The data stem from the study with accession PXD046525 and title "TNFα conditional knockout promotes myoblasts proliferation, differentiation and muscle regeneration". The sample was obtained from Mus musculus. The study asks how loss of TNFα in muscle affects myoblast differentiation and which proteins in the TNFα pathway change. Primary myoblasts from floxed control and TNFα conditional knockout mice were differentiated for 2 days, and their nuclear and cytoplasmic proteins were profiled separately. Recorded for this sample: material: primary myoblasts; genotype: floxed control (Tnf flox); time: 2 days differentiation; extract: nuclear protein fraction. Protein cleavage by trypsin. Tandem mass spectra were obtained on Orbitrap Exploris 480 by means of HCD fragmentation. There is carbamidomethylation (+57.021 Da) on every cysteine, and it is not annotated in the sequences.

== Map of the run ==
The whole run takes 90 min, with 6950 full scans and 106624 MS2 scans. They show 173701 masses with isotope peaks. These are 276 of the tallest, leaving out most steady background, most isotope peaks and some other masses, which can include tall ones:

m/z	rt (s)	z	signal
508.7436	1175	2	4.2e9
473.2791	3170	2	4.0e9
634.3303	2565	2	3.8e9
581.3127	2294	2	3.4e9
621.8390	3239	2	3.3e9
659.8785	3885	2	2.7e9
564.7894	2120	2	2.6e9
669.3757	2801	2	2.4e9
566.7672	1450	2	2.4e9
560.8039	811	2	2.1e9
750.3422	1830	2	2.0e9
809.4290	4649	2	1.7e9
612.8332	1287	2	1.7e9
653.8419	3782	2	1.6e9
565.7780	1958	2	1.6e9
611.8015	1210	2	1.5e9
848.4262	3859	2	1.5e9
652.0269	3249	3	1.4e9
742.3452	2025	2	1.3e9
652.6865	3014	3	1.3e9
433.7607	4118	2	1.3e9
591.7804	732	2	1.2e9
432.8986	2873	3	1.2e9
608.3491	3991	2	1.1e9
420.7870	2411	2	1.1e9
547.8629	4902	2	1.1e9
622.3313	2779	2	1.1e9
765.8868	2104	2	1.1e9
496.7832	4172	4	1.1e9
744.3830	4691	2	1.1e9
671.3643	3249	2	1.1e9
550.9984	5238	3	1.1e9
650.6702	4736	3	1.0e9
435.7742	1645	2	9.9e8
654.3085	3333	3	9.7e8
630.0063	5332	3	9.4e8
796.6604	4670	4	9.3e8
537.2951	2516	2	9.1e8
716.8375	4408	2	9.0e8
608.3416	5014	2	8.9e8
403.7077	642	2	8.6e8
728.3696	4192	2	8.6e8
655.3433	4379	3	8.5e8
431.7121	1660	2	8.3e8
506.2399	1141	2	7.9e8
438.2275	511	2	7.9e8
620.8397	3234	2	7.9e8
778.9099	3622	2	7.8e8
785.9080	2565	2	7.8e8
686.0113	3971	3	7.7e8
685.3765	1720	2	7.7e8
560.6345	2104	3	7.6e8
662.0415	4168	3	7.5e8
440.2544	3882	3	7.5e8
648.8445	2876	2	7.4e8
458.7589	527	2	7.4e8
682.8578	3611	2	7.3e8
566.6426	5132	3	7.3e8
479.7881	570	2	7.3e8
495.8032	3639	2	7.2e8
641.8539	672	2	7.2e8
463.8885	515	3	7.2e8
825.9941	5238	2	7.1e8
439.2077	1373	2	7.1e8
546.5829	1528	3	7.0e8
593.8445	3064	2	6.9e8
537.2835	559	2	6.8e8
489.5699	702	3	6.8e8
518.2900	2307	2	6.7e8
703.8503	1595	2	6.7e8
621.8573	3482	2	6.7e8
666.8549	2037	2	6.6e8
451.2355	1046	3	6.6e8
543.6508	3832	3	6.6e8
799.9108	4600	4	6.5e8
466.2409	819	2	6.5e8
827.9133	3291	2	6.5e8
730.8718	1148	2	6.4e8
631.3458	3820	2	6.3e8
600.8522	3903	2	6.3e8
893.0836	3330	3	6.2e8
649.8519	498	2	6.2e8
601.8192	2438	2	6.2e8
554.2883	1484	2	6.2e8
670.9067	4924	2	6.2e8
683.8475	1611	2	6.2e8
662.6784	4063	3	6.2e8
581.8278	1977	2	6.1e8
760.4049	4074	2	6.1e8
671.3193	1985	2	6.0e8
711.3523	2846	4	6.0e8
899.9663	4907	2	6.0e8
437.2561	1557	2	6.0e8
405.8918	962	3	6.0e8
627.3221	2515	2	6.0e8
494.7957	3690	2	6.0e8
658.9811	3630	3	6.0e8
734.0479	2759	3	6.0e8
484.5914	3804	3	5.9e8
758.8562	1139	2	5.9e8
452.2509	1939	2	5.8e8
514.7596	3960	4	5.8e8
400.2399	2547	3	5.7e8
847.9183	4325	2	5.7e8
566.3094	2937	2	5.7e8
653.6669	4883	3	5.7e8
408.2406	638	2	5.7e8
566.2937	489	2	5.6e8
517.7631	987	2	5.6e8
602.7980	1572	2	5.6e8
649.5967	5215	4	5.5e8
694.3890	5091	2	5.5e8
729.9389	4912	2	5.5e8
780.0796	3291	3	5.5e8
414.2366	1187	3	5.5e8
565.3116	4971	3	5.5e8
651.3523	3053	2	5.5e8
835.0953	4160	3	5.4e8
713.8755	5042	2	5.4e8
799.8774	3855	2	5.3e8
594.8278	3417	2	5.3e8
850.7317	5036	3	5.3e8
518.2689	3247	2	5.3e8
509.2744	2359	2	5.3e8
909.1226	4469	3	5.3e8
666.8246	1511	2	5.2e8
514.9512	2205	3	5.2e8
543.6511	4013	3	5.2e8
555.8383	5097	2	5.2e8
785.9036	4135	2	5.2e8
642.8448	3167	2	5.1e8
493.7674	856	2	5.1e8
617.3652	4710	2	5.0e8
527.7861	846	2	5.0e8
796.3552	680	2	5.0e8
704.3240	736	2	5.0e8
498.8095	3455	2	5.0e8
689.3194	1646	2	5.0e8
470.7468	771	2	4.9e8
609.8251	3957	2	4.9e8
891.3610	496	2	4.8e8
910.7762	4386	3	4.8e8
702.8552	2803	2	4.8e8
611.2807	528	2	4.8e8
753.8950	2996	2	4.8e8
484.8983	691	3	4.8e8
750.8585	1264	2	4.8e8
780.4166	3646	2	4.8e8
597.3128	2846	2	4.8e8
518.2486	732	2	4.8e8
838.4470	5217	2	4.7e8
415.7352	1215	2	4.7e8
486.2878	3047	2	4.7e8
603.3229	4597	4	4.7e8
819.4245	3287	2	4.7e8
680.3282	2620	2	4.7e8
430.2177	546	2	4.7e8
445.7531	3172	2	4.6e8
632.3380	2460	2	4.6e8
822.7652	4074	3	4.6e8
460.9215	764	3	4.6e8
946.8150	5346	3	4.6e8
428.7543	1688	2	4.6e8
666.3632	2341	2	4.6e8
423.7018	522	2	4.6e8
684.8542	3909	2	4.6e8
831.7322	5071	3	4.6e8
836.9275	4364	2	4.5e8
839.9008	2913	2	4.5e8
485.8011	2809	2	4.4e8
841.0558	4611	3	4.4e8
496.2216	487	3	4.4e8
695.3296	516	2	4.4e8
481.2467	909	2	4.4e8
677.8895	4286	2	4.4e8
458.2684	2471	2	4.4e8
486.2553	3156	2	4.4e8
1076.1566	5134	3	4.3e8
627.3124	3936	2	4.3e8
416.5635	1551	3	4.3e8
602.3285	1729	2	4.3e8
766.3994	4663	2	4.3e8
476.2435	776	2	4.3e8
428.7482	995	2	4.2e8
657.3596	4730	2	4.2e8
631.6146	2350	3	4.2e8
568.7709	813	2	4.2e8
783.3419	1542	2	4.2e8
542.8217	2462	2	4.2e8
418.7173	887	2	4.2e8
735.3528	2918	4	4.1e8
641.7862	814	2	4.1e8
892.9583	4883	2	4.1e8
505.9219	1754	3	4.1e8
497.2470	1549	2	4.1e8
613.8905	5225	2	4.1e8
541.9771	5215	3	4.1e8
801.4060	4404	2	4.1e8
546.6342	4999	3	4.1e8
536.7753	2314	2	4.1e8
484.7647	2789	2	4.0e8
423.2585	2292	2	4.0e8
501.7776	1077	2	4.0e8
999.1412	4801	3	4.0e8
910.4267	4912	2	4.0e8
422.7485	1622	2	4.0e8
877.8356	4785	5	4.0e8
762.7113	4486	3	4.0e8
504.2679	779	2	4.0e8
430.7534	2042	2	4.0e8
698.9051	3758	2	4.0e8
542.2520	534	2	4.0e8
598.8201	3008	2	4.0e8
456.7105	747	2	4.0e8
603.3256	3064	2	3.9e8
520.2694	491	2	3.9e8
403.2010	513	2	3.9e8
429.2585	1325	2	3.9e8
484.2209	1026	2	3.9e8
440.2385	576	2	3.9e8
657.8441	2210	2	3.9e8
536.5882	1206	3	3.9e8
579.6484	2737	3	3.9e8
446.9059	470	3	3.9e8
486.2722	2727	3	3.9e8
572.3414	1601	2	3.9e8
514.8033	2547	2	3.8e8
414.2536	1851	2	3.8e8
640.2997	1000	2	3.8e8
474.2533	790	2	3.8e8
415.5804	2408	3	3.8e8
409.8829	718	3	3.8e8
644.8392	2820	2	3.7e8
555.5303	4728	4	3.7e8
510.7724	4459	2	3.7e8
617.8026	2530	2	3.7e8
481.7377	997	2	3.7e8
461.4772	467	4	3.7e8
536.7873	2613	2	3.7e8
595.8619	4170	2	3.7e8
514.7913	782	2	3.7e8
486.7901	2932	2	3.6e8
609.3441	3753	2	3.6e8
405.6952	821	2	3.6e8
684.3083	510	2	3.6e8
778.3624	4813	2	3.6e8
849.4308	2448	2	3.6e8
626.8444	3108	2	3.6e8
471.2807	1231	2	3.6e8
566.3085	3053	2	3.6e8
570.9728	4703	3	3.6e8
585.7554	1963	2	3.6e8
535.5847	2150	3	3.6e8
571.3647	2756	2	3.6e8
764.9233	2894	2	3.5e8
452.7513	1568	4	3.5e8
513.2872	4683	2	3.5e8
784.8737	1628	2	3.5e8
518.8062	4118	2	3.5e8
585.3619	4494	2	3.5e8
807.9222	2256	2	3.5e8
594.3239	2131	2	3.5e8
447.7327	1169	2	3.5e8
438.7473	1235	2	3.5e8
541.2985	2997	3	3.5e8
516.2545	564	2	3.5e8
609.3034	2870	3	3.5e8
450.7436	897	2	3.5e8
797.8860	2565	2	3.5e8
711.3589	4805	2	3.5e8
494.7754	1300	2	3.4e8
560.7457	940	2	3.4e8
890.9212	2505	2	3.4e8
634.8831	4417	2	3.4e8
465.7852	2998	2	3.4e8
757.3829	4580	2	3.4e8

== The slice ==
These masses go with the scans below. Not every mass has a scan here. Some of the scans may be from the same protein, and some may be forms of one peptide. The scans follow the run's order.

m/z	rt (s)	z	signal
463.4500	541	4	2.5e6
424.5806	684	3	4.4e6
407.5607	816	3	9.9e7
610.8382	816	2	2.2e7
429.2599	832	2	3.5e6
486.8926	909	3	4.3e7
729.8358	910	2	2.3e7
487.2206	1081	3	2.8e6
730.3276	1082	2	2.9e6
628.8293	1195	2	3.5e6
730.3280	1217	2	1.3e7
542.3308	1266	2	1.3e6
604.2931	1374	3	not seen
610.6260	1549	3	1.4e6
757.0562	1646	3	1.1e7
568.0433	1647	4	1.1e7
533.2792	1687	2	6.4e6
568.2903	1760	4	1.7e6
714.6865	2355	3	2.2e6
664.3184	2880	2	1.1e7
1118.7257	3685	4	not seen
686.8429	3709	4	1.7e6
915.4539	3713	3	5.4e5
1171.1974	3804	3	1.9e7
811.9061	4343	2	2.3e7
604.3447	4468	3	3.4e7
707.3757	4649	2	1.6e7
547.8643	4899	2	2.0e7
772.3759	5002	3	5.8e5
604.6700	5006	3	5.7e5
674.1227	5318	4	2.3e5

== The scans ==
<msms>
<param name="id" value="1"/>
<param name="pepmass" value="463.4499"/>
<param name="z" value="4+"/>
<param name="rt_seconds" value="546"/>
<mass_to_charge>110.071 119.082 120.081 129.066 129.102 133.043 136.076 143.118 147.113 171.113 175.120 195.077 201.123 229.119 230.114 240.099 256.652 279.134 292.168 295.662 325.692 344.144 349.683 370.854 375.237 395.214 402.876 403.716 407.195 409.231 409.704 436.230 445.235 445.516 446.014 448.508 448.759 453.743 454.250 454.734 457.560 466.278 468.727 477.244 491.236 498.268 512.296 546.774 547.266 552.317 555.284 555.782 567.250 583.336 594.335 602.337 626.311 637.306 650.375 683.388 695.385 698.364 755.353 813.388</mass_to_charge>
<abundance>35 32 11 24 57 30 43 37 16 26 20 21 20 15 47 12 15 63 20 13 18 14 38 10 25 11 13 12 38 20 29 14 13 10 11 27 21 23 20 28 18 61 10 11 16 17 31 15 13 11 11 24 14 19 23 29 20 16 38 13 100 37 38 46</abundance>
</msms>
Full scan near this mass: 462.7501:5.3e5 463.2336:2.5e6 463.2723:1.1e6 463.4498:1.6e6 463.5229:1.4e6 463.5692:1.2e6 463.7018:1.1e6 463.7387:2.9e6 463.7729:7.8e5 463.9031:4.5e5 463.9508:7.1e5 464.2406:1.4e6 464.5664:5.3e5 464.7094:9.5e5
Putative peptide: EQCCYN[Deamidated]CGKPGHLAR
Conf.: likely
Alternative assignments: nothing close
Peak assignments: y1 175.120, y6 650.375, y6^2+ 325.692, y9^2+ 498.268, y10^2+ 555.782, y10^3+ 370.854, y11^2+ 637.306, y10-17^2+ 547.266, b2-18 240.099, a2 230.114, imm(H) 110.071, imm(C(cam)) 133.043, imm(Y) 136.076

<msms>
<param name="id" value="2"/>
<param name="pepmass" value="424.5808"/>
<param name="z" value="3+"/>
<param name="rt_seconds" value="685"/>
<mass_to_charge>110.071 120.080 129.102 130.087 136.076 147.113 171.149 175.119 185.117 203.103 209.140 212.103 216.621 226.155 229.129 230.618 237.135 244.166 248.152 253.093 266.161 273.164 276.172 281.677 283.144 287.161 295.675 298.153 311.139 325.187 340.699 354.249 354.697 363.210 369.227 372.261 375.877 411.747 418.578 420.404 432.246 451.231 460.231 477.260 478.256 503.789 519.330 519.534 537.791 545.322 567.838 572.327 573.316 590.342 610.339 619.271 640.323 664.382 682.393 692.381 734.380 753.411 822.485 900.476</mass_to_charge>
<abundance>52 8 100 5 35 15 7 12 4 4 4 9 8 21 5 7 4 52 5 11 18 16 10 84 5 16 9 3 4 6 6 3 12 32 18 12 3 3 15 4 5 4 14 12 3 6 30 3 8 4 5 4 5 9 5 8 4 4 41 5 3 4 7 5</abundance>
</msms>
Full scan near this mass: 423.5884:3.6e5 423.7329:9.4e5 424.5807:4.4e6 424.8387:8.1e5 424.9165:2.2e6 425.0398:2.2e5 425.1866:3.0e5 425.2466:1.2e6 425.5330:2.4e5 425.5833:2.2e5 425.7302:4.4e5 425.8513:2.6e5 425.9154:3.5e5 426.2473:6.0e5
Putative peptide: HKPNIYFKPK
Conf.: near certain
Alternative assignments: nothing close
Peak assignments: y1 147.113, y2 244.166, y3 372.261, y4 519.330, y5 682.393, y8^2+ 503.789, y9^2+ 567.838, b2 266.161, b3 363.210, b4 477.260, b5 590.342, b5^2+ 295.675, b6 753.411, b7 900.476, y1-18 129.102, y1-17 130.087, y2-18 226.155, y3-18 354.249, b2-18 248.152, b4-17 460.231, b4-17^2+ 230.618, b5-18 572.327, b5-17 573.316, b5-17^2+ 287.161, parent-18^3+ 418.578, internal-PN 212.103, internal-FK 276.172, internal-YF-28 283.144, internal-YF 311.139, internal-PNI 325.187, imm(H) 110.071, imm(F) 120.080, imm(Y) 136.076

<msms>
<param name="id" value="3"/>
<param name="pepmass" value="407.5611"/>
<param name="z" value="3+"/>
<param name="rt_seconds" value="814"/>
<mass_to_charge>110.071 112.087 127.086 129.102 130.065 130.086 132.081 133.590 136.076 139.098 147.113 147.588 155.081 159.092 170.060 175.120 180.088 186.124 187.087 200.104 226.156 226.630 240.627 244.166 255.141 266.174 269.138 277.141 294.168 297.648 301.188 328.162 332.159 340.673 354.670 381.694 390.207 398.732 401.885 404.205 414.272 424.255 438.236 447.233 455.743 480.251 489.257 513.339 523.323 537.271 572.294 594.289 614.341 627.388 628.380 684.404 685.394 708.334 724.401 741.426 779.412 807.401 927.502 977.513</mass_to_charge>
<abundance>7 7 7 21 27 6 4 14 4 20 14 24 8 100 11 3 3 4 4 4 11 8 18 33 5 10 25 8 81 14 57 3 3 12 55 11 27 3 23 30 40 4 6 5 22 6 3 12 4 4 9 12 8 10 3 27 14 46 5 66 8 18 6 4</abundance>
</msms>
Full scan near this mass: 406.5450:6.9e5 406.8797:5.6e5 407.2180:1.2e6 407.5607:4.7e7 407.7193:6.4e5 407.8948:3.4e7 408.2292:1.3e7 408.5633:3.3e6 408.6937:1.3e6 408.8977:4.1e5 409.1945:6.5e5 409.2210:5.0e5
Putative peptide: RHWGGNVLGPK
Conf.: near certain
Alternative assignments: nothing close
Peak assignments: y1 147.113, y2 244.166, y3 301.188, y4 414.272, y5 513.339, y6 627.388, y7 684.404, y8 741.426, y9 927.502, b2 294.168, b2^2+ 147.588, b3 480.251, b3^2+ 240.627, b4 537.271, b4^2+ 269.138, b5 594.289, b5^2+ 297.648, b6 708.334, b6^2+ 354.670, b7 807.401, b7^2+ 404.205, b9 977.513, b9^2+ 489.257, y1-18 129.102, y1-17 130.086, y2-18 226.156, y8-17 724.401, y9-17^2+ 455.743, b2-17 277.141, a2 266.174, a7 779.412, parent-17^3+ 401.885, internal-GP-28 127.086, internal-GP 155.081, internal-GGNV 328.162, imm(H) 110.071, imm(R-17) 112.087, imm(W) 159.092

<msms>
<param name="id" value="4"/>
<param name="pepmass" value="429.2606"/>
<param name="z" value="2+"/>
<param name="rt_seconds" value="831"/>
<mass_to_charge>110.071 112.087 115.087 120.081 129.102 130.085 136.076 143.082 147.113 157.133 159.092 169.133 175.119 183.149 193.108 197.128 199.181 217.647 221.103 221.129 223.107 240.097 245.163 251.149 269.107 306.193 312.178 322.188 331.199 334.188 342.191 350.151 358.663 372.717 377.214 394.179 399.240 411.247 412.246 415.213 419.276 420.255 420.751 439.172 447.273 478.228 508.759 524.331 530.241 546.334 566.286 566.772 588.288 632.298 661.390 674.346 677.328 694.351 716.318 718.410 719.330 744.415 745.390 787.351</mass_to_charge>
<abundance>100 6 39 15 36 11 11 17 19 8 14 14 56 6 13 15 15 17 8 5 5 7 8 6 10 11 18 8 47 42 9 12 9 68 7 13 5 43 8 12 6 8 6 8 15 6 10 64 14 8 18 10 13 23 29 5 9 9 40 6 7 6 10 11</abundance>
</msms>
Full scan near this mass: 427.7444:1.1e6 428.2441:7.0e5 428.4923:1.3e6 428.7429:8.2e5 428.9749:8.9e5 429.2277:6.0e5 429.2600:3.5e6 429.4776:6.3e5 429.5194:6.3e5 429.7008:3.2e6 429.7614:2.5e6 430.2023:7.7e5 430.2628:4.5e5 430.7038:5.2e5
Putative peptide: [Delta:H(2)C(2)]-LGHLVHR
Conf.: likely
Alternative assignments: nothing close
Peak assignments: y1 175.119, y2 312.178, y3 411.247, y4 524.331, y5 661.390, y5^2+ 331.199, y6 718.410, b2 197.128, b3 334.188, b4 447.273, a2 169.133, a3 306.193, a4 419.276, parent-18^2+ 420.255, internal-HL 251.149, imm(H) 110.071, imm(R-17) 112.087

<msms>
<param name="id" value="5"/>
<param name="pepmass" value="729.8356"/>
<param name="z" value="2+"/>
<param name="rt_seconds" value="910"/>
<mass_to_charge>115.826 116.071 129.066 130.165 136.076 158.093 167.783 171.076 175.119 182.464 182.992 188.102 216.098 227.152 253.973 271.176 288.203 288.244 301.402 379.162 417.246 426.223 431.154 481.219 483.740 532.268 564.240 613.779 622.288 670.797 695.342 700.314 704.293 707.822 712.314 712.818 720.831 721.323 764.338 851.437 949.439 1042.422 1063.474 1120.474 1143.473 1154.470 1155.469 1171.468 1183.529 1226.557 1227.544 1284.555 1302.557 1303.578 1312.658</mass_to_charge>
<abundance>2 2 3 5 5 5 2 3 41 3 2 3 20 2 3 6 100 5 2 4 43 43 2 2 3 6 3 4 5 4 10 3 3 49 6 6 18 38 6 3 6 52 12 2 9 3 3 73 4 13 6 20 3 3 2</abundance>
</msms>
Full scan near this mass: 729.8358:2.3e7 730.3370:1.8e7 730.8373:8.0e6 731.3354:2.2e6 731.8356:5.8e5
Putative peptide: TNYNDRYDEIR
Conf.: near certain
Alternative assignments: nothing close
Peak assignments: y1 175.119, y2 288.203, y3 417.246, y4 532.268, y5 695.342, y6 851.437, y6^2+ 426.223, y7^2+ 483.740, y9^2+ 622.288, b2 216.098, b3 379.162, b6 764.338, b8 1042.422, b9 1171.468, b10 1284.555, y1-17 158.093, y2-17 271.176, y7-17 949.439, y8-17 1063.474, y9-17 1226.557, y9-17^2+ 613.779, y10-17^2+ 670.797, a2 188.102, a9 1143.473, parent-18^2+ 720.831, parent-17^2+ 721.323, internal-RYDE 564.240, imm(Y) 136.076

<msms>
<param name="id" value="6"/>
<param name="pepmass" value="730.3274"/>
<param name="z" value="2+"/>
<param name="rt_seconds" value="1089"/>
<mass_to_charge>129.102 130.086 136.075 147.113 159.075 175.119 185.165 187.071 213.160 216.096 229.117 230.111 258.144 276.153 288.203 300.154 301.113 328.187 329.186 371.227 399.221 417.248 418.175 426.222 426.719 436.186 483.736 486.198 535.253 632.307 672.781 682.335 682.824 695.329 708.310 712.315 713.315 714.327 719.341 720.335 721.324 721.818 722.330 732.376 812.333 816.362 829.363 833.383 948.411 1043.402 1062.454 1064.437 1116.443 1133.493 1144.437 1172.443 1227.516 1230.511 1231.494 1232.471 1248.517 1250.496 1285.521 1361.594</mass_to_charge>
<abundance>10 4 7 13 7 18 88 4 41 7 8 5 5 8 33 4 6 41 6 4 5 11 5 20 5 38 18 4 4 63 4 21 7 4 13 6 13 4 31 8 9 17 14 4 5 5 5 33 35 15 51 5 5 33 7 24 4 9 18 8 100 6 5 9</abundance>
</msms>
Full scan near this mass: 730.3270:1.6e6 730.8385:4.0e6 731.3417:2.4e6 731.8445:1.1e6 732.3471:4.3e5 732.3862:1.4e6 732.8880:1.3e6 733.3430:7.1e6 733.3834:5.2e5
Compared with scan 5, this peptide measures about 0.98 Da heavier. Recurring here: scan 5's b2, y1, y2, y3, y5, y6^2+ and y7^2+. Moved by the same mass: that scan's b8 to 1043.402, b9 to 1172.443, b10 to 1285.521.
Putative peptide: TNYN[Deamidated]DRYDEIR
Conf.: near certain
Alternative assignments: nothing close
Peak assignments: y1 175.119, y2 288.203, y3 417.248, y5 695.329, y6^2+ 426.222, y7^2+ 483.736, b2 216.096, b8 1043.402, b9 1172.443, b10 1285.521, y9-17 1227.516, parent-18^2+ 721.324, parent-17^2+ 721.818, imm(Y) 136.075

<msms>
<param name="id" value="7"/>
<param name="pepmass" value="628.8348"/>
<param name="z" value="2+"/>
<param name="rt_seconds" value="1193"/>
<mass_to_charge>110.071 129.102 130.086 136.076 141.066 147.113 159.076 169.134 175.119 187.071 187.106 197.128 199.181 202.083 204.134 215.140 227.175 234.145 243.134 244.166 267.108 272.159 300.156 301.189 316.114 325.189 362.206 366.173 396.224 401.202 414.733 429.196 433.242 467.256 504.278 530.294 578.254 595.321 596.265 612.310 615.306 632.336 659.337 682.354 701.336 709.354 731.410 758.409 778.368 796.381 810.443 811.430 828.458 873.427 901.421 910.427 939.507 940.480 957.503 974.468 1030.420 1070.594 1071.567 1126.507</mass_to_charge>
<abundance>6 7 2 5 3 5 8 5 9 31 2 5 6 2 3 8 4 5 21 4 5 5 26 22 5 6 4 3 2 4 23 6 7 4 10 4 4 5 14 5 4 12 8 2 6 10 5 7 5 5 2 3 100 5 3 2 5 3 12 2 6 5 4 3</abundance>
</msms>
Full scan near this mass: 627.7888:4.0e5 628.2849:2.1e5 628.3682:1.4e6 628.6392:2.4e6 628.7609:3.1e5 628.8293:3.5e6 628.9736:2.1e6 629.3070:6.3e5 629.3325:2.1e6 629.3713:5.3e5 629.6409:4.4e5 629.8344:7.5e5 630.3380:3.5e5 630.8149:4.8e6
Putative peptide: GELEPVQAAQSK
Conf.: very likely
Alternative assignments: nothing close
Peak assignments: y1 147.113, y2 234.145, y3 362.206, y4 433.242, y5 504.278, y6 632.336, y7 731.410, y8 828.458, y8^2+ 414.733, y9 957.503, y10 1070.594, b2 187.071, b3 300.156, b4 429.196, y1-18 129.102, y1-17 130.086, y6-17 615.306, y8-18 810.443, y8-17 811.430, y9-17 940.480, a2 159.076, a3 272.159, a4 401.202, internal-PV-28 169.134, internal-PV 197.128, internal-EL-28 215.140, internal-EL 243.134, internal-PVQ 325.189, internal-PVQA 396.224, internal-PVQAAQ 595.321

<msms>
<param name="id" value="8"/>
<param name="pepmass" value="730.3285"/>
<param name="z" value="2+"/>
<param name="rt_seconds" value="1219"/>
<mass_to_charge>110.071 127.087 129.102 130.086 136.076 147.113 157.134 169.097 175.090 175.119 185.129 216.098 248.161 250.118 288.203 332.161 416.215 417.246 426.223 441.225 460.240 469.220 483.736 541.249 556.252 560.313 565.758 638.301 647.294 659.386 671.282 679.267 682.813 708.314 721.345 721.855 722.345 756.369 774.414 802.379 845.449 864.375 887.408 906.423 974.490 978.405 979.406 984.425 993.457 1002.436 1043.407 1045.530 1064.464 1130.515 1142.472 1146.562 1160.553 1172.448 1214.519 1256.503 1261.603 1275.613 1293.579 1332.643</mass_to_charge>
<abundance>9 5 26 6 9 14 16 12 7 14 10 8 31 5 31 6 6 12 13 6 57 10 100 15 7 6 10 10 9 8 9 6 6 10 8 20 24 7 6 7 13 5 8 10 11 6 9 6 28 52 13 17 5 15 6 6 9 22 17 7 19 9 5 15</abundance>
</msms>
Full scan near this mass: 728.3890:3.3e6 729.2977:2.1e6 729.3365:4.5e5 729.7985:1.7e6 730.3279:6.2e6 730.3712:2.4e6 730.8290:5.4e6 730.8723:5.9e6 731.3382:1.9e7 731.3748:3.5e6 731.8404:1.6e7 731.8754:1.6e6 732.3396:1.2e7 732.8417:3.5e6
The same precursor as scan 6, but 2 min later. The peaks in common include that scan's b2, b8, b9, y1, y2, y3, y6^2+ and y7^2+.
Putative peptide: TNYN[Deamidated]DRYDEIR
Conf.: near certain
Alternative assignments: nothing close
Peak assignments: y1 175.119, y2 288.203, y3 417.246, y6^2+ 426.223, y7^2+ 483.736, y8^2+ 541.249, b2 216.098, b8 1043.407, b9 1172.448, y8-17 1064.464, imm(Y) 136.076

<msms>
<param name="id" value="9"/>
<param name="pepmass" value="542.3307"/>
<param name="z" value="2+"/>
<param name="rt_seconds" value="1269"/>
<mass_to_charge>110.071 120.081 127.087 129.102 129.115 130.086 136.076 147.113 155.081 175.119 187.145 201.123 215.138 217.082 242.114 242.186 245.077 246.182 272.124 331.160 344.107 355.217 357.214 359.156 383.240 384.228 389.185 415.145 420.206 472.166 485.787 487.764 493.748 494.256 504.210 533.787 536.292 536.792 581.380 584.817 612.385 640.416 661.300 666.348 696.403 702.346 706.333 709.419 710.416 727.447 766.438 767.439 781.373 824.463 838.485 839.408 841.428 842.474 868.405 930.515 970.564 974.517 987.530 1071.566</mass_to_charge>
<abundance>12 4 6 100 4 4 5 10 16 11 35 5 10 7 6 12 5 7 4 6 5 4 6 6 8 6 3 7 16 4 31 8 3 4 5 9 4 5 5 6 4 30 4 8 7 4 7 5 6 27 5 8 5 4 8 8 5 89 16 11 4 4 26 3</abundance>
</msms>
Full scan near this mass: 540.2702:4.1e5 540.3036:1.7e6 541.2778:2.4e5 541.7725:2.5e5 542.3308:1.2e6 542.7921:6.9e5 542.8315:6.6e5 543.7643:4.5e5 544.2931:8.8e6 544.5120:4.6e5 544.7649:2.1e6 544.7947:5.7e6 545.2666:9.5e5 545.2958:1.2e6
Putative peptide: LKDSPALIAR
Conf.: near certain
Alternative assignments: nothing close
Peak assignments: y1 175.119, y6 640.416, y7 727.447, y8 842.474, y9 970.564, y9^2+ 485.787, b2 242.186, b3 357.214, y7-17 710.416, y8-18 824.463, internal-KDS 331.160, imm(R) 129.115

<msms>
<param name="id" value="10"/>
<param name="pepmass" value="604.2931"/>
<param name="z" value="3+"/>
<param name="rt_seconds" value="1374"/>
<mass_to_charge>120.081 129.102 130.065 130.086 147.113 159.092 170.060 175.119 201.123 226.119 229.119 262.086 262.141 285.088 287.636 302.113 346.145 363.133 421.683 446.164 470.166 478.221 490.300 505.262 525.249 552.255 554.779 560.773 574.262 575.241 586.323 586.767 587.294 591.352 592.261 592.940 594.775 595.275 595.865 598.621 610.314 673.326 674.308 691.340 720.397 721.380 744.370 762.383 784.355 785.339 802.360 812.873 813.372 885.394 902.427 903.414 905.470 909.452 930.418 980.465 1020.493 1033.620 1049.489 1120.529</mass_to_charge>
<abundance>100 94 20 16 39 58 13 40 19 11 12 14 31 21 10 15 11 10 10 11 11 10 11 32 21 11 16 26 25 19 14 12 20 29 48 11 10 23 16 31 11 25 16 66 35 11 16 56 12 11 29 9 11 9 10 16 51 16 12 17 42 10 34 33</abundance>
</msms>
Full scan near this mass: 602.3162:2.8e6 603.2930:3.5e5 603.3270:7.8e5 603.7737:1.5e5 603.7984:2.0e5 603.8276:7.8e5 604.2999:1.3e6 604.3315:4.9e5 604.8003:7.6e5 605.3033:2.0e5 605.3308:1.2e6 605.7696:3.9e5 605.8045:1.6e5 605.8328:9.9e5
Putative peptide: KTCTTVAFT[Dehydrated]QVNSEDK
Conf.: very likely
Alternative assignments: nothing close
Peak assignments: y1 147.113, y2 262.141, y4 478.221, y5 592.261, y8 902.427, y9 1049.489, y9^2+ 525.249, b6 691.340, b7 762.383, b8 909.452, b10 1120.529, b10^2+ 560.773, b11^2+ 610.314, y1-18 129.102, y1-17 130.086, y7-17 802.360, y8-17 885.394, b5-18 574.262, b5-17 575.241, b5-18^2+ 287.636, b6-18 673.326, b6-17 674.308, b7-18 744.370, b10-17^2+ 552.255, parent-17^3+ 598.621, internal-TV 201.123, internal-TC 262.086, internal-TCT 363.133, imm(F) 120.081

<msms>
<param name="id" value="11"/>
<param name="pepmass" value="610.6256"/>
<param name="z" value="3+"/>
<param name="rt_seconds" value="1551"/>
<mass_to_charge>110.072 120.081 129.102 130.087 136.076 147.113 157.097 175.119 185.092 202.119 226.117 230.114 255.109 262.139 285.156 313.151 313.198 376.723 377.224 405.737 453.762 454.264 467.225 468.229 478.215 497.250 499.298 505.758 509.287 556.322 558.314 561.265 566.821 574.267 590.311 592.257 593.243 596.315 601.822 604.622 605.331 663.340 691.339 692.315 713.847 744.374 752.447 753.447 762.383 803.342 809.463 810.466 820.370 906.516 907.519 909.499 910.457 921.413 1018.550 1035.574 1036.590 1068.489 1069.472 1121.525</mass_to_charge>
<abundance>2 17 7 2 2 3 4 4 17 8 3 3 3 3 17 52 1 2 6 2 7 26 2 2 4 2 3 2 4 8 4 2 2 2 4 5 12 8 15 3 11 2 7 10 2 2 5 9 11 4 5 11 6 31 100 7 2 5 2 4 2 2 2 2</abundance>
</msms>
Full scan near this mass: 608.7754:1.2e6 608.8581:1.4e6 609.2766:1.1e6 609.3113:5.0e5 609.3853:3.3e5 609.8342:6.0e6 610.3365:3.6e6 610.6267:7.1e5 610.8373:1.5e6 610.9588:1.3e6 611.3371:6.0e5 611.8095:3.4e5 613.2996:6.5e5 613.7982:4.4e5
Relative to scan 10, this peptide measures about 19.00 Da heavier. Shared peaks include that scan's b6, b7, y1, y2 and y4. Moved by the same mass: scan 10's y8 to 921.413, y9 to 1068.489.
Putative peptide: KTCTTVAFTQVN[Deamidated]SEDK
Conf.: near certain
Alternative assignments: nothing close
Peak assignments: y1 147.113, y2 262.139, y4 478.215, y5 593.243, y6 692.315, y7 820.370, y8 921.413, y9 1068.489, b6 691.339, b7 762.383, b9^2+ 505.758, y1-18 129.102, y1-17 130.087, y7-17 803.342, b5-18 574.267, b7-18 744.374, b10-17 1121.525, b10-17^2+ 561.265, parent-18^3+ 604.622, imm(F) 120.081

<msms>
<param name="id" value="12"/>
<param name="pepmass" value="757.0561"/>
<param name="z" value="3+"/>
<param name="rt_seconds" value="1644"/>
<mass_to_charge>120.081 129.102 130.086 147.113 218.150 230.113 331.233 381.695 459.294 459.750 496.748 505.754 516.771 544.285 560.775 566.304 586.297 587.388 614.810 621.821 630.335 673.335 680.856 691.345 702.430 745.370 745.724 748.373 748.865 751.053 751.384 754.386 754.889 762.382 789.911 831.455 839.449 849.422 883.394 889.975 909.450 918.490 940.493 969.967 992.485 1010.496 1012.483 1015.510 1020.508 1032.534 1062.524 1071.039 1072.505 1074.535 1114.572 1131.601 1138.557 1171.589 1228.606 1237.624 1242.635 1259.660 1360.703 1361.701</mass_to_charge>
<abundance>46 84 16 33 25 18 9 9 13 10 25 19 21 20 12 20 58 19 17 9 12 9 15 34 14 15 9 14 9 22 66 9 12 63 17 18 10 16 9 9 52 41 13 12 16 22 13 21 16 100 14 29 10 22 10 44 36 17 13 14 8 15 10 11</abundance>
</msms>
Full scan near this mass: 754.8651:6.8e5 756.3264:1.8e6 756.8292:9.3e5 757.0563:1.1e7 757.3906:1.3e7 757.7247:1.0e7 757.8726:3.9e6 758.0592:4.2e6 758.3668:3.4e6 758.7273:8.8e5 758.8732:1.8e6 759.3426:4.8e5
Against scan 11, the neutral mass is about 439.29 Da heavier. Shared peaks include that scan's b6, b7, b9^2+ and y1. Moved by the same mass: that scan's y5 to 1032.534 (y10 here), y6 to 1131.601 (y11 here), y7 to 1259.660 (y12 here), y8 to 1360.703 (y13 here).
Putative peptide: KTCTTVAFTQVNSEDKGALAK
Conf.: near certain
Alternative assignments: nothing close
Peak assignments: y1 147.113, y2 218.150, y3 331.233, y5 459.294, y6 587.388, y8 831.455, y9 918.490, y9^2+ 459.750, y10 1032.534, y10^2+ 516.771, y11 1131.601, y11^2+ 566.304, y12 1259.660, y12^2+ 630.335, y13 1360.703, y13^2+ 680.856, y14^2+ 754.386, y15^2+ 789.911, y16^2+ 839.449, y17^2+ 889.975, y18^2+ 940.493, y19^2+ 1020.508, y20^2+ 1071.039, b6 691.345, b7 762.382, b7^2+ 381.695, b8 909.450, b9 1010.496, b9^2+ 505.754, b10 1138.557, b11 1237.624, b18^2+ 969.967, y1-18 129.102, y1-17 130.086, y10-17 1015.510, y11-17 1114.572, y12-17 1242.635, y12-17^2+ 621.821, y20-17^2+ 1062.524, b6-18 673.335, b9-18 992.485, b9-18^2+ 496.748, b10-18^2+ 560.775, parent-18^3+ 751.053, parent-17^3+ 751.384, internal-TQ 230.113, imm(F) 120.081, y14^2+ 13C 754.889, y13 13C 1361.701
Probably mixed in: GTQGPPGATGFPGSAGR (2+, m/z 757.87): y6 544.285, y8 748.373, y9 849.422, y12 1074.535, y13 1171.589, y14 1228.606

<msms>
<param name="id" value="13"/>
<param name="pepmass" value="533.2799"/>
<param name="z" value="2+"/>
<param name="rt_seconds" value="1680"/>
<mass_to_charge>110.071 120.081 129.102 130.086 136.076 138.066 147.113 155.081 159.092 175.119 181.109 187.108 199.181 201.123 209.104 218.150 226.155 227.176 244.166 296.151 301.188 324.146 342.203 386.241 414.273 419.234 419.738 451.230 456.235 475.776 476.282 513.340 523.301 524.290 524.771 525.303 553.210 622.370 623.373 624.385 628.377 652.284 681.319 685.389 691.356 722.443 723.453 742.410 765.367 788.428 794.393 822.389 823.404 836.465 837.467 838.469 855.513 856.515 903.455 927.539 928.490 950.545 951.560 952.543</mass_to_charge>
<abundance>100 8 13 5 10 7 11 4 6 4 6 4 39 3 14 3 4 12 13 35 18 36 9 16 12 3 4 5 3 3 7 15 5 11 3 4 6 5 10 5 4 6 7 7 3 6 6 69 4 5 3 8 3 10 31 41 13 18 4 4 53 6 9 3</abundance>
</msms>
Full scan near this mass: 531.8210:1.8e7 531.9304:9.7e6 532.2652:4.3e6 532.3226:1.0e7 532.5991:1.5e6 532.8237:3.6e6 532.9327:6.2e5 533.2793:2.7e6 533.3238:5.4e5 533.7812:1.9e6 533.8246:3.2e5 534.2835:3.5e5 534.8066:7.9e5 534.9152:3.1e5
Against scan 3, the neutral mass is about 155.12 Da lighter. Recurring here: scan 3's y1, y2, y3, y4 and y5. Moved by the same mass: that scan's b6 to 553.210 (b5 here), b7 to 652.284 (b6 here), b9 to 822.389 (b8 here).
Putative peptide: HWGGN[Deamidated]VLGPK
Conf.: near certain
Alternative assignments: nothing close
Peak assignments: y1 147.113, y2 244.166, y3 301.188, y4 414.273, y5 513.340, y7 685.389, y8 742.410, y9 928.490, b2 324.146, b5 553.210, b6 652.284, b7 765.367, b8 822.389, y1-18 129.102, y1-17 130.086, y2-18 226.155, y9-17^2+ 456.235, a2 296.151, a8 794.393, internal-GP 155.081, imm(H) 110.071, imm(W) 159.092

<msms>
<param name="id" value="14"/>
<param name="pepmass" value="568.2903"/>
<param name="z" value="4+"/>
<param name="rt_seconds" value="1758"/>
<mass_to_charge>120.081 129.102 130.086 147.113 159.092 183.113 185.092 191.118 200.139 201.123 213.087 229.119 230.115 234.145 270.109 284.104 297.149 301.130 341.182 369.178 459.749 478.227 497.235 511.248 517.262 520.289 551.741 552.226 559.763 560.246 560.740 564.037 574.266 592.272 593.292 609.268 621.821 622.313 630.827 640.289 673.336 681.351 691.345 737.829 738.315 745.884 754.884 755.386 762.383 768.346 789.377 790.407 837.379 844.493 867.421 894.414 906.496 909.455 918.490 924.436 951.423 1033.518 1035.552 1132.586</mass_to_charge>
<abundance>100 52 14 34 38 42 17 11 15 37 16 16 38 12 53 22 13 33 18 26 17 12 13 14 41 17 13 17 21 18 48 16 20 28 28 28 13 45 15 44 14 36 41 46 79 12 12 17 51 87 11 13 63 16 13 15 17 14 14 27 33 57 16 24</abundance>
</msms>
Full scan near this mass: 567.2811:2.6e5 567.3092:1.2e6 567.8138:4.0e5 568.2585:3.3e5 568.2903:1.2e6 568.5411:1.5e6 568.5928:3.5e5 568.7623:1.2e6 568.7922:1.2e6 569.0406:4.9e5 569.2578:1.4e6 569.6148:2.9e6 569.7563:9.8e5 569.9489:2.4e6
Relative to scan 12, the neutral mass is about 0.99 Da heavier. Shared peaks include scan 12's b6, b7, b8, y1, y9 and y9^2+. Moved by the same mass, divided by the ion's charge: scan 12's y10 to 1033.518, y10^2+ to 517.262, y11 to 1132.586, y12^2+ to 630.827, y13^2+ to 681.351.
Putative peptide: KTCTTVAFTQVN[Deamidated]SEDKGALAK
Conf.: very likely
Alternative assignments: nothing close
Peak assignments: y1 147.113, y9 918.490, y9^2+ 459.749, y10 1033.518, y10^2+ 517.262, y11 1132.586, y12^2+ 630.827, y13^2+ 681.351, y14^2+ 754.884, y15^2+ 790.407, b5 592.272, b6 691.345, b7 762.383, b8 909.455, y1-18 129.102, y1-17 130.086, y2-18 200.139, y2-17 201.123, y12-18^2+ 621.821, y12-17^2+ 622.313, y14-18^2+ 745.884, b5-18 574.266, b6-18 673.336, b9-17^2+ 497.235, parent-17^4+ 564.037, imm(F) 120.081, y14^2+ 13C 755.386

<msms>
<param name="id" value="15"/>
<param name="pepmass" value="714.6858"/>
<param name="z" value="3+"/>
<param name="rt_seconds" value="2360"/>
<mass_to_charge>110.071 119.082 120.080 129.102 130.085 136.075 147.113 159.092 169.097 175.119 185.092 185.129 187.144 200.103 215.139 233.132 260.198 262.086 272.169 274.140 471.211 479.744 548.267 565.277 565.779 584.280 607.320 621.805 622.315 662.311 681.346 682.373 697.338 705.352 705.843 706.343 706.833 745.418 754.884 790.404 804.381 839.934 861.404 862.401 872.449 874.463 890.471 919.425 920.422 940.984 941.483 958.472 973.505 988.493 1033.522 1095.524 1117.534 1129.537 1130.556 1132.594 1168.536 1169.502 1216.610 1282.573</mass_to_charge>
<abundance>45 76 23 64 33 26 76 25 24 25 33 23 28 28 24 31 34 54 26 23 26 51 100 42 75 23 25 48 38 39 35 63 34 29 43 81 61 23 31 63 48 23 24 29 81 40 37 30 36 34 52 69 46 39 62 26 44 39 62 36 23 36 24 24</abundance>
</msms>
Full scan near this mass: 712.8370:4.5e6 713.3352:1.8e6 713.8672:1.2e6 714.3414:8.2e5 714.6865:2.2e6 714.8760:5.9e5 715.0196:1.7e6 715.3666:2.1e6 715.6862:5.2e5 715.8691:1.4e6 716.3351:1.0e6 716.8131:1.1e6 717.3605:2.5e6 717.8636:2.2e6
Against scan 14, the neutral mass is about 128.10 Da lighter. Recurring here: scan 14's y1, y10, y11, y13^2+, y14^2+ and y15^2+.
Putative peptide: TCTTVAFTQVN[Deamidated]SEDKGALAK
Conf.: likely
Alternative assignments: nothing close
Peak assignments: y1 147.113, y10 1033.522, y11 1132.594, y13^2+ 681.346, y14^2+ 754.884, y15^2+ 790.404, y16^2+ 839.934, y17^2+ 890.471, y18^2+ 940.984, b2 262.086, y1-18 129.102, y1-17 130.085, y12-17^2+ 622.315, imm(F) 120.080, y18^2+ 13C 941.483

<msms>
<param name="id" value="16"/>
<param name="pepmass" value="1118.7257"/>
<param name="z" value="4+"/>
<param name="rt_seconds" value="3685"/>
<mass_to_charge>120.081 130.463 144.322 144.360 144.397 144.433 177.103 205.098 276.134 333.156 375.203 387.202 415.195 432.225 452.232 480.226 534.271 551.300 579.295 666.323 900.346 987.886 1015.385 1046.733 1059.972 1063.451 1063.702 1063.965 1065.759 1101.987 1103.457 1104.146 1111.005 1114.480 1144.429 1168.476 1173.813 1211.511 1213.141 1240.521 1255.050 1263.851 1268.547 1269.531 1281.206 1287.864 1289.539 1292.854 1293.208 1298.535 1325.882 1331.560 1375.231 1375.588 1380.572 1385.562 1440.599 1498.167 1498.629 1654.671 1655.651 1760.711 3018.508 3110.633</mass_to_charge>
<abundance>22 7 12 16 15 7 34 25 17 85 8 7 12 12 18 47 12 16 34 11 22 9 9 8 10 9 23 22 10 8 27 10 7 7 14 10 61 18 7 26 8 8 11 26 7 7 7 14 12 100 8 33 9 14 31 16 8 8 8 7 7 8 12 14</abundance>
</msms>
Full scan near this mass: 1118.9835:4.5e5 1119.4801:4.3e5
Putative peptide: GFQFVSSSLPDICYRCGESGHLAKDCDLQEDACYNCGR
Conf.: very likely
Alternative assignments: nothing close
Peak assignments: y7 900.346, y8 1015.385, y9 1144.429, y11 1385.562, y16^2+ 987.886, y29^3+ 1173.813, y30^3+ 1211.511, y31^3+ 1240.521, y32^3+ 1269.531, y33^3+ 1298.535, y34^3+ 1331.560, y35^3+ 1380.572, b2 205.098, b3 333.156, b4 480.226, b5 579.295, b6 666.323, b33^3+ 1268.547, a2 177.103, a4 452.232, a5 551.300, parent-17^4+ 1114.480, internal-FQ 276.134, internal-QFV 375.203, imm(F) 120.081

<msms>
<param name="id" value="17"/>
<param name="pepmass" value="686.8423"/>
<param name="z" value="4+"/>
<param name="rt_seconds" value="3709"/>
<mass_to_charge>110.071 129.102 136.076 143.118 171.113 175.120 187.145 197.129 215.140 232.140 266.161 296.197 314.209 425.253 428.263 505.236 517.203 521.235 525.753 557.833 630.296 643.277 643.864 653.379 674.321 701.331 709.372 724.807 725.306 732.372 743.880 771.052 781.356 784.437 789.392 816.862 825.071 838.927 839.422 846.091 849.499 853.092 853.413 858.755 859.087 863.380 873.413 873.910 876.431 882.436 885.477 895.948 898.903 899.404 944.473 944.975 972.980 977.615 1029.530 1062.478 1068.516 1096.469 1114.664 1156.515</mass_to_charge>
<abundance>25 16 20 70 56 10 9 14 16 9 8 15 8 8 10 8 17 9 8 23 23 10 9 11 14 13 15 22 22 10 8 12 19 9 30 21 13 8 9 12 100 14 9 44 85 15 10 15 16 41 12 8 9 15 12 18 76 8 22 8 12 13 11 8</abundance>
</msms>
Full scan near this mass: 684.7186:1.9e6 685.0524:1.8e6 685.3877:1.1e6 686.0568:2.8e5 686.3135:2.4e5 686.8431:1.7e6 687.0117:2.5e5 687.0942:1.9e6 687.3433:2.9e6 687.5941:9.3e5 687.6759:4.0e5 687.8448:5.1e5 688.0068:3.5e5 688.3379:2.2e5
Putative peptide: VATYDHIGPNVCMGDHKPVFLAFR
Conf.: near certain
Alternative assignments: nothing close
Peak assignments: y1 175.120, y5 653.379, y7 849.499, y7^2+ 425.253, y9 1114.664, y9^2+ 557.833, y11^2+ 643.864, y12^2+ 709.372, y13^2+ 789.392, y14^2+ 838.927, y15^2+ 895.948, y16^2+ 944.473, y17^2+ 972.980, y18^2+ 1029.530, y19^3+ 732.372, y21^3+ 825.071, y22^3+ 858.755, y23^3+ 882.436, b2 171.113, b10 1068.516, b10-18^2+ 525.753, a2 143.118, internal-PV 197.129, internal-HK 266.161, internal-TYDH 517.203, imm(H) 110.071, imm(Y) 136.076, y14^2+ 13C 839.422, y22^3+ 13C 859.087, y16^2+ 13C 944.975

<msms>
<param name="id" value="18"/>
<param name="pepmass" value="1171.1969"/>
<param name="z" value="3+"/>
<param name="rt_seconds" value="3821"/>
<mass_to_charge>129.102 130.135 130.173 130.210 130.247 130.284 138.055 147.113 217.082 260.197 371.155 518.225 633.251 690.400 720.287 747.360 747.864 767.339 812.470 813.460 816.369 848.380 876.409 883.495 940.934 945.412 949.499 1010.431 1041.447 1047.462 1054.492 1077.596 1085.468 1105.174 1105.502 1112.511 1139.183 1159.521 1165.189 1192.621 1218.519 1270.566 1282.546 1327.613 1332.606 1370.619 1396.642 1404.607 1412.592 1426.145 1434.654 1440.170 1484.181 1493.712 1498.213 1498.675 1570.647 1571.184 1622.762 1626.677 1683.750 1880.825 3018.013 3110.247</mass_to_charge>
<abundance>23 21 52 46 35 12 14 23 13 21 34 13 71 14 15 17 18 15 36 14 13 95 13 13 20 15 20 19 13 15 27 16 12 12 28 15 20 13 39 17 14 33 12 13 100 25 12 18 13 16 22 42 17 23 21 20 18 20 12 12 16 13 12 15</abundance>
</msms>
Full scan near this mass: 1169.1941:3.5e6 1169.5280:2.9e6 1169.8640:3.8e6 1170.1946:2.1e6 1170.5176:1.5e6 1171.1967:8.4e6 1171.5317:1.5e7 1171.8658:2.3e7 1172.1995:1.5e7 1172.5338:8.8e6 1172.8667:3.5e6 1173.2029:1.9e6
Putative peptide: PTGDFDSKPSWADQVEEEGEDDKCVTSELLK
Conf.: near certain
Alternative assignments: nothing close
Peak assignments: y1 147.113, y2 260.197, y6 690.400, y8 949.499, y9 1077.596, y10 1192.621, y13 1493.712, y13^2+ 747.360, y14 1622.762, y15^2+ 876.409, y16 1880.825, y16^2+ 940.934, y18^2+ 1054.492, y23^2+ 1332.606, y24^2+ 1396.642, y25^2+ 1440.170, y27^2+ 1571.184, b4 371.155, b5 518.225, b6 633.251, b7 720.287, b8 848.380, b11 1218.519, b13 1404.607, b15^2+ 816.369, b17^2+ 945.412, b29^2+ 1626.677, y1-18 129.102, parent-18^3+ 1165.189, internal-SE 217.082, y13^2+ 13C 747.864

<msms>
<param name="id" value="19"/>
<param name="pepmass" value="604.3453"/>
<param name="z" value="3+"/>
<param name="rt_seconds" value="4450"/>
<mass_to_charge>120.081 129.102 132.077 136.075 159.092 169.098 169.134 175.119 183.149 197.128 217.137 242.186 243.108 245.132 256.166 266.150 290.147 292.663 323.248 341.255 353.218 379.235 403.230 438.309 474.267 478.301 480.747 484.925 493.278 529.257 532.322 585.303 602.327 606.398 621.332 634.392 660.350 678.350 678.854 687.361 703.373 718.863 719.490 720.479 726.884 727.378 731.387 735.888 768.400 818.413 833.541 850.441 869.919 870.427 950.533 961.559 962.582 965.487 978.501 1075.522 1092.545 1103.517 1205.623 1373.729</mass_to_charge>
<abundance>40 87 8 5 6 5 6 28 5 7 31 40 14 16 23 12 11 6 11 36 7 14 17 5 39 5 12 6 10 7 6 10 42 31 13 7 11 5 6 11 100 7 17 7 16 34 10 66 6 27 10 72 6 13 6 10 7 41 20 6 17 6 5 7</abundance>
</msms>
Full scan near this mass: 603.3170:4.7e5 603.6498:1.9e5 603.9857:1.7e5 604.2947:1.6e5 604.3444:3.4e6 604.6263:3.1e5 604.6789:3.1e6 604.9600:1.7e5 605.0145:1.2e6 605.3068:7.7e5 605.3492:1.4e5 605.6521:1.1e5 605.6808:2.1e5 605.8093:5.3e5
Putative peptide: LKVPPAINQFTQALDR
Conf.: near certain
Alternative assignments: nothing close
Peak assignments: y1 175.119, y2 290.147, y3 403.230, y4 474.267, y5 602.327, y6 703.373, y7 850.441, y8 978.501, y9 1092.545, y10 1205.623, y12 1373.729, y12^2+ 687.361, y13^2+ 735.888, b2 242.186, b3 341.255, b4 438.309, b6 606.398, y5-17 585.303, y5-18^2+ 292.663, y8-18^2+ 480.747, y9-17 1075.522, y12-18^2+ 678.350, y12-17^2+ 678.854, y13-18^2+ 726.884, y13-17^2+ 727.378, b3-18 323.248, internal-PA 169.098, internal-VP-28 169.134, internal-VP 197.128, internal-NQ 243.108, internal-PPA 266.150, internal-PPAI 379.235, internal-PPAIN 493.278, internal-PPAINQ 621.332, imm(F) 120.081
Probably mixed in: MLFSAVEWAR (2+, m/z 605.31): b2 245.132, y5 660.350, y6 731.387, y7 818.413, y8 965.487

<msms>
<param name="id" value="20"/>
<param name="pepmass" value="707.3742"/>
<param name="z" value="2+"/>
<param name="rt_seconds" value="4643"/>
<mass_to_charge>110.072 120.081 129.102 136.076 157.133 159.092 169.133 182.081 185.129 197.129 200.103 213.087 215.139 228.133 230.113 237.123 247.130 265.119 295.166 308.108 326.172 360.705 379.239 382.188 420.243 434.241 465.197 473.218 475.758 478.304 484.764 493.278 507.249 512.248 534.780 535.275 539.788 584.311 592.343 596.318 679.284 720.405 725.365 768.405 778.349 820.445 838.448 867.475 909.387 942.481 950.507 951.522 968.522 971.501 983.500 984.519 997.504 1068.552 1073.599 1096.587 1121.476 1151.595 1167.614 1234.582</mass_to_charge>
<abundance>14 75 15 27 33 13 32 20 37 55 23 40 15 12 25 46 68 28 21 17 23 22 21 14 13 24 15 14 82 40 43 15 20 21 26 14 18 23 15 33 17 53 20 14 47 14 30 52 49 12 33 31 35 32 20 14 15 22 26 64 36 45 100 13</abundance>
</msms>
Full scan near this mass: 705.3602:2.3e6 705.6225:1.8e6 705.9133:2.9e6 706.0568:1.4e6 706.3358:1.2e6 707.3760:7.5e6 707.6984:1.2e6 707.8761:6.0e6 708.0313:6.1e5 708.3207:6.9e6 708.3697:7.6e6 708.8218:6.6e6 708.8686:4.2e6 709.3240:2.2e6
Putative peptide: VPPAINQFTQALD
Conf.: very likely
Alternative assignments: nothing close
Peak assignments: y2 247.130, b2 197.129, b5 478.304, b6 592.343, b7 720.405, b8 867.475, b9 968.522, b10 1096.587, b11 1167.614, b9-18 950.507, a2 169.133, internal-PPAIN 493.278, imm(F) 120.081

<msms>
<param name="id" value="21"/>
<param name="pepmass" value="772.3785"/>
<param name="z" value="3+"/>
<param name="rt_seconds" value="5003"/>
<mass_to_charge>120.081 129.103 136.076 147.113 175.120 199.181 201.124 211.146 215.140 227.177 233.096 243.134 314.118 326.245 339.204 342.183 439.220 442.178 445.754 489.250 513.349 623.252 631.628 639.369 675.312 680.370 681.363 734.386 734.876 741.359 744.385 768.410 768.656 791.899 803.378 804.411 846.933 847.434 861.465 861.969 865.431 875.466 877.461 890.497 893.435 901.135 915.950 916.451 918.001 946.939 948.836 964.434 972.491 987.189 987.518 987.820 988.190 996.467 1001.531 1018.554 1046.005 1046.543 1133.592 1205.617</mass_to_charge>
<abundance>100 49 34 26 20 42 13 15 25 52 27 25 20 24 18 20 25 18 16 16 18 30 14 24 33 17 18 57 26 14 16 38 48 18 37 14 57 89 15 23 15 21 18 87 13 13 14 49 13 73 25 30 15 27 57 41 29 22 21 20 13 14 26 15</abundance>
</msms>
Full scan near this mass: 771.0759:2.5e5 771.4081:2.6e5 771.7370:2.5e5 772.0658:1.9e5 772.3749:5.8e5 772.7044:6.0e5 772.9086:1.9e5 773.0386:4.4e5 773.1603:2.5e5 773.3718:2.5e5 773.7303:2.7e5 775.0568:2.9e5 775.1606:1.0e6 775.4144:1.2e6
Putative peptide: EMAAGYPPFFADQPIQIYEK
Conf.: very likely
Alternative assignments: nothing close
Peak assignments: y1 147.113, y3 439.220, y5 680.370, y7 890.497, y7^2+ 445.754, y8 1018.554, y9 1133.592, y14^2+ 846.933, b6 623.252, b9 964.434, y1-18 129.103, y8-17 1001.531, y12-17^2+ 741.359, b3-18 314.118, b5-18 442.178, a2 233.096, internal-QPI 339.204, internal-PPF 342.183, internal-PPFF 489.250, internal-PPFFAD 675.312, imm(F) 120.081, imm(Y) 136.076, y14^2+ 13C 847.434

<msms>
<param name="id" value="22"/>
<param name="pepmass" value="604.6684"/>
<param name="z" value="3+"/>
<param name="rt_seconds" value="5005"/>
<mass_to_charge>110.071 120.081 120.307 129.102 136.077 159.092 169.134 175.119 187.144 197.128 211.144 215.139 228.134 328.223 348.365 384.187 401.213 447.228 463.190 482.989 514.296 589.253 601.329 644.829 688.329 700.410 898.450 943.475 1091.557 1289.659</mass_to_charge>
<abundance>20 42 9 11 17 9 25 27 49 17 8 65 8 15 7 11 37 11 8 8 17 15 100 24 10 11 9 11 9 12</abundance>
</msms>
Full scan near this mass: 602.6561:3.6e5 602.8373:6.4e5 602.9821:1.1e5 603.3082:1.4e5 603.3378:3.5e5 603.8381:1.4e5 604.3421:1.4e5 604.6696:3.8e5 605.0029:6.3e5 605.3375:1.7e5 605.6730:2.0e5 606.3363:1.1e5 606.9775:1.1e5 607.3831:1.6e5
Putative peptide: TLLPVPTFENVSIPER
Conf.: near certain
Alternative assignments: nothing close
Peak assignments: y1 175.119, y3 401.213, y4 514.296, y5 601.329, y8 943.475, y11^2+ 644.829, b2 215.139, b3 328.223, y3-17 384.187, b2-18 197.128, a2 187.144, internal-LP 211.144, internal-PTFENV 688.329, imm(F) 120.081

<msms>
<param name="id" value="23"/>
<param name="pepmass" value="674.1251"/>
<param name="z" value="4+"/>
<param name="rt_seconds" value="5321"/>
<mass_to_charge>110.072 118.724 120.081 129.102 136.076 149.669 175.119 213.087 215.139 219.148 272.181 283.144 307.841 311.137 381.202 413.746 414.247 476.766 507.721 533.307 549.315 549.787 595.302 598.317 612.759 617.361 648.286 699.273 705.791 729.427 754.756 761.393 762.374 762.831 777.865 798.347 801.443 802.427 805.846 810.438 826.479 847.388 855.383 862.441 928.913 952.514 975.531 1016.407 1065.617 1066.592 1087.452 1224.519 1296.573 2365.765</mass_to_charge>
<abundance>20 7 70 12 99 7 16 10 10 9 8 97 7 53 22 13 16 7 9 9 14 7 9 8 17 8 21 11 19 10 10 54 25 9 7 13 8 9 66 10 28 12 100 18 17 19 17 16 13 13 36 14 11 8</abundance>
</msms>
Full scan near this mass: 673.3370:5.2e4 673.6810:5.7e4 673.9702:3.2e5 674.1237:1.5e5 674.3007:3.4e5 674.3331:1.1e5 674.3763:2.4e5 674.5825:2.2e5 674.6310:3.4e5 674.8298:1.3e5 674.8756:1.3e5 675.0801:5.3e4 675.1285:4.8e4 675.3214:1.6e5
Putative peptide: KHPLDTLFLLAGPDTVLTPDFLNR
Conf.: very likely
Alternative assignments: nothing close
Peak assignments: y1 175.119, y4 549.315, y6 761.393, y6^2+ 381.202, y7 862.441, y8 975.531, b8 952.514, b8^2+ 476.766, b9 1065.617, b9^2+ 533.307, b15^2+ 810.438, b22^3+ 802.427, b15-18^2+ 801.443, imm(H) 110.072, imm(F) 120.081

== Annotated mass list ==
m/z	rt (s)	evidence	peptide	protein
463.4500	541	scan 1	EQCCYN[Deamidated]CGKPGHLAR (uncertain)	Cnbp, if the peptide is right
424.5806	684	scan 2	HKPNIYFKPK	Drg2
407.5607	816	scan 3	RHWGGNVLGPK	Rpl7a
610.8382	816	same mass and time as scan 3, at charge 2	RHWGGNVLGPK	Rpl7a
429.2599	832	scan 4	[Delta:H(2)C(2)]-LGHLVHR (uncertain)	Rpl7a, if the peptide is right
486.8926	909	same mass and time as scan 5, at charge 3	TNYNDRYDEIR	Rpl7a
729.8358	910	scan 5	TNYNDRYDEIR	Rpl7a
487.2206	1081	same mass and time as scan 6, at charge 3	TNYN[Deamidated]DRYDEIR	Rpl7a
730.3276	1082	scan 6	TNYN[Deamidated]DRYDEIR	Rpl7a
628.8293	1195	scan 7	GELEPVQAAQSK	Eif3g
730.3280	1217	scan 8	TNYN[Deamidated]DRYDEIR	Rpl7a
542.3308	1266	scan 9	LKDSPALIAR	Ptcd2
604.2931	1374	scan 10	KTCTTVAFT[Dehydrated]QVNSEDK	Rpl7a
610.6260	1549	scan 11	KTCTTVAFTQVN[Deamidated]SEDK	Rpl7a
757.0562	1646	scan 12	KTCTTVAFTQVNSEDKGALAK	Rpl7a
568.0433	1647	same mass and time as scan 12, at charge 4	KTCTTVAFTQVNSEDKGALAK	Rpl7a
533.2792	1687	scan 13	HWGGN[Deamidated]VLGPK	Rpl7a
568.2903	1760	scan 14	KTCTTVAFTQVN[Deamidated]SEDKGALAK	Rpl7a
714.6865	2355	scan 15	TCTTVAFTQVN[Deamidated]SEDKGALAK (uncertain)	Rpl7a, if the peptide is right
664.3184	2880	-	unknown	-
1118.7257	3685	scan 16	GFQFVSSSLPDICYRCGESGHLAKDCDLQEDACYNCGR	a variant or close relative of Cnbp
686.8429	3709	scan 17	VATYDHIGPNVCMGDHKPVFLAFR	Inpp5a
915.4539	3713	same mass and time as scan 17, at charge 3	VATYDHIGPNVCMGDHKPVFLAFR	Inpp5a
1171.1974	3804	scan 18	PTGDFDSKPSWADQVEEEGEDDKCVTSELLK	Eif3g
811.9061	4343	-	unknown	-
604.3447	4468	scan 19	LKVPPAINQFTQALDR	Rpl7a
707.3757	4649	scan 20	VPPAINQFTQALD	Rpl7a
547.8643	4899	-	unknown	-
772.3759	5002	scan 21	EMAAGYPPFFADQPIQIYEK	Prkaca (or a close relative)
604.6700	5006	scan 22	TLLPVPTFENVSIPER	Mrpl16
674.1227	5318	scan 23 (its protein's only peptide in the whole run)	KHPLDTLFLLAGPDTVLTPDFLNR	Chpf (rests on one peptide)

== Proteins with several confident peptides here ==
- Scans 3, 5, 6, 8, 10, 11, 12, 13, 14, 19 and 20: 7 peptides of Large ribosomal subunit protein eL8 (Rpl7a, P12970). These scans cover residues 74-89, 197-217 and 224-245 of its 266 residues. Scans 4 and 15 may belong here too.
- Scans 7 and 18: 2 peptides of Eukaryotic translation initiation factor 3 subunit G (Eif3g, Q9Z1D1). These scans cover residues 2-32 and 198-209 of its 320 residues.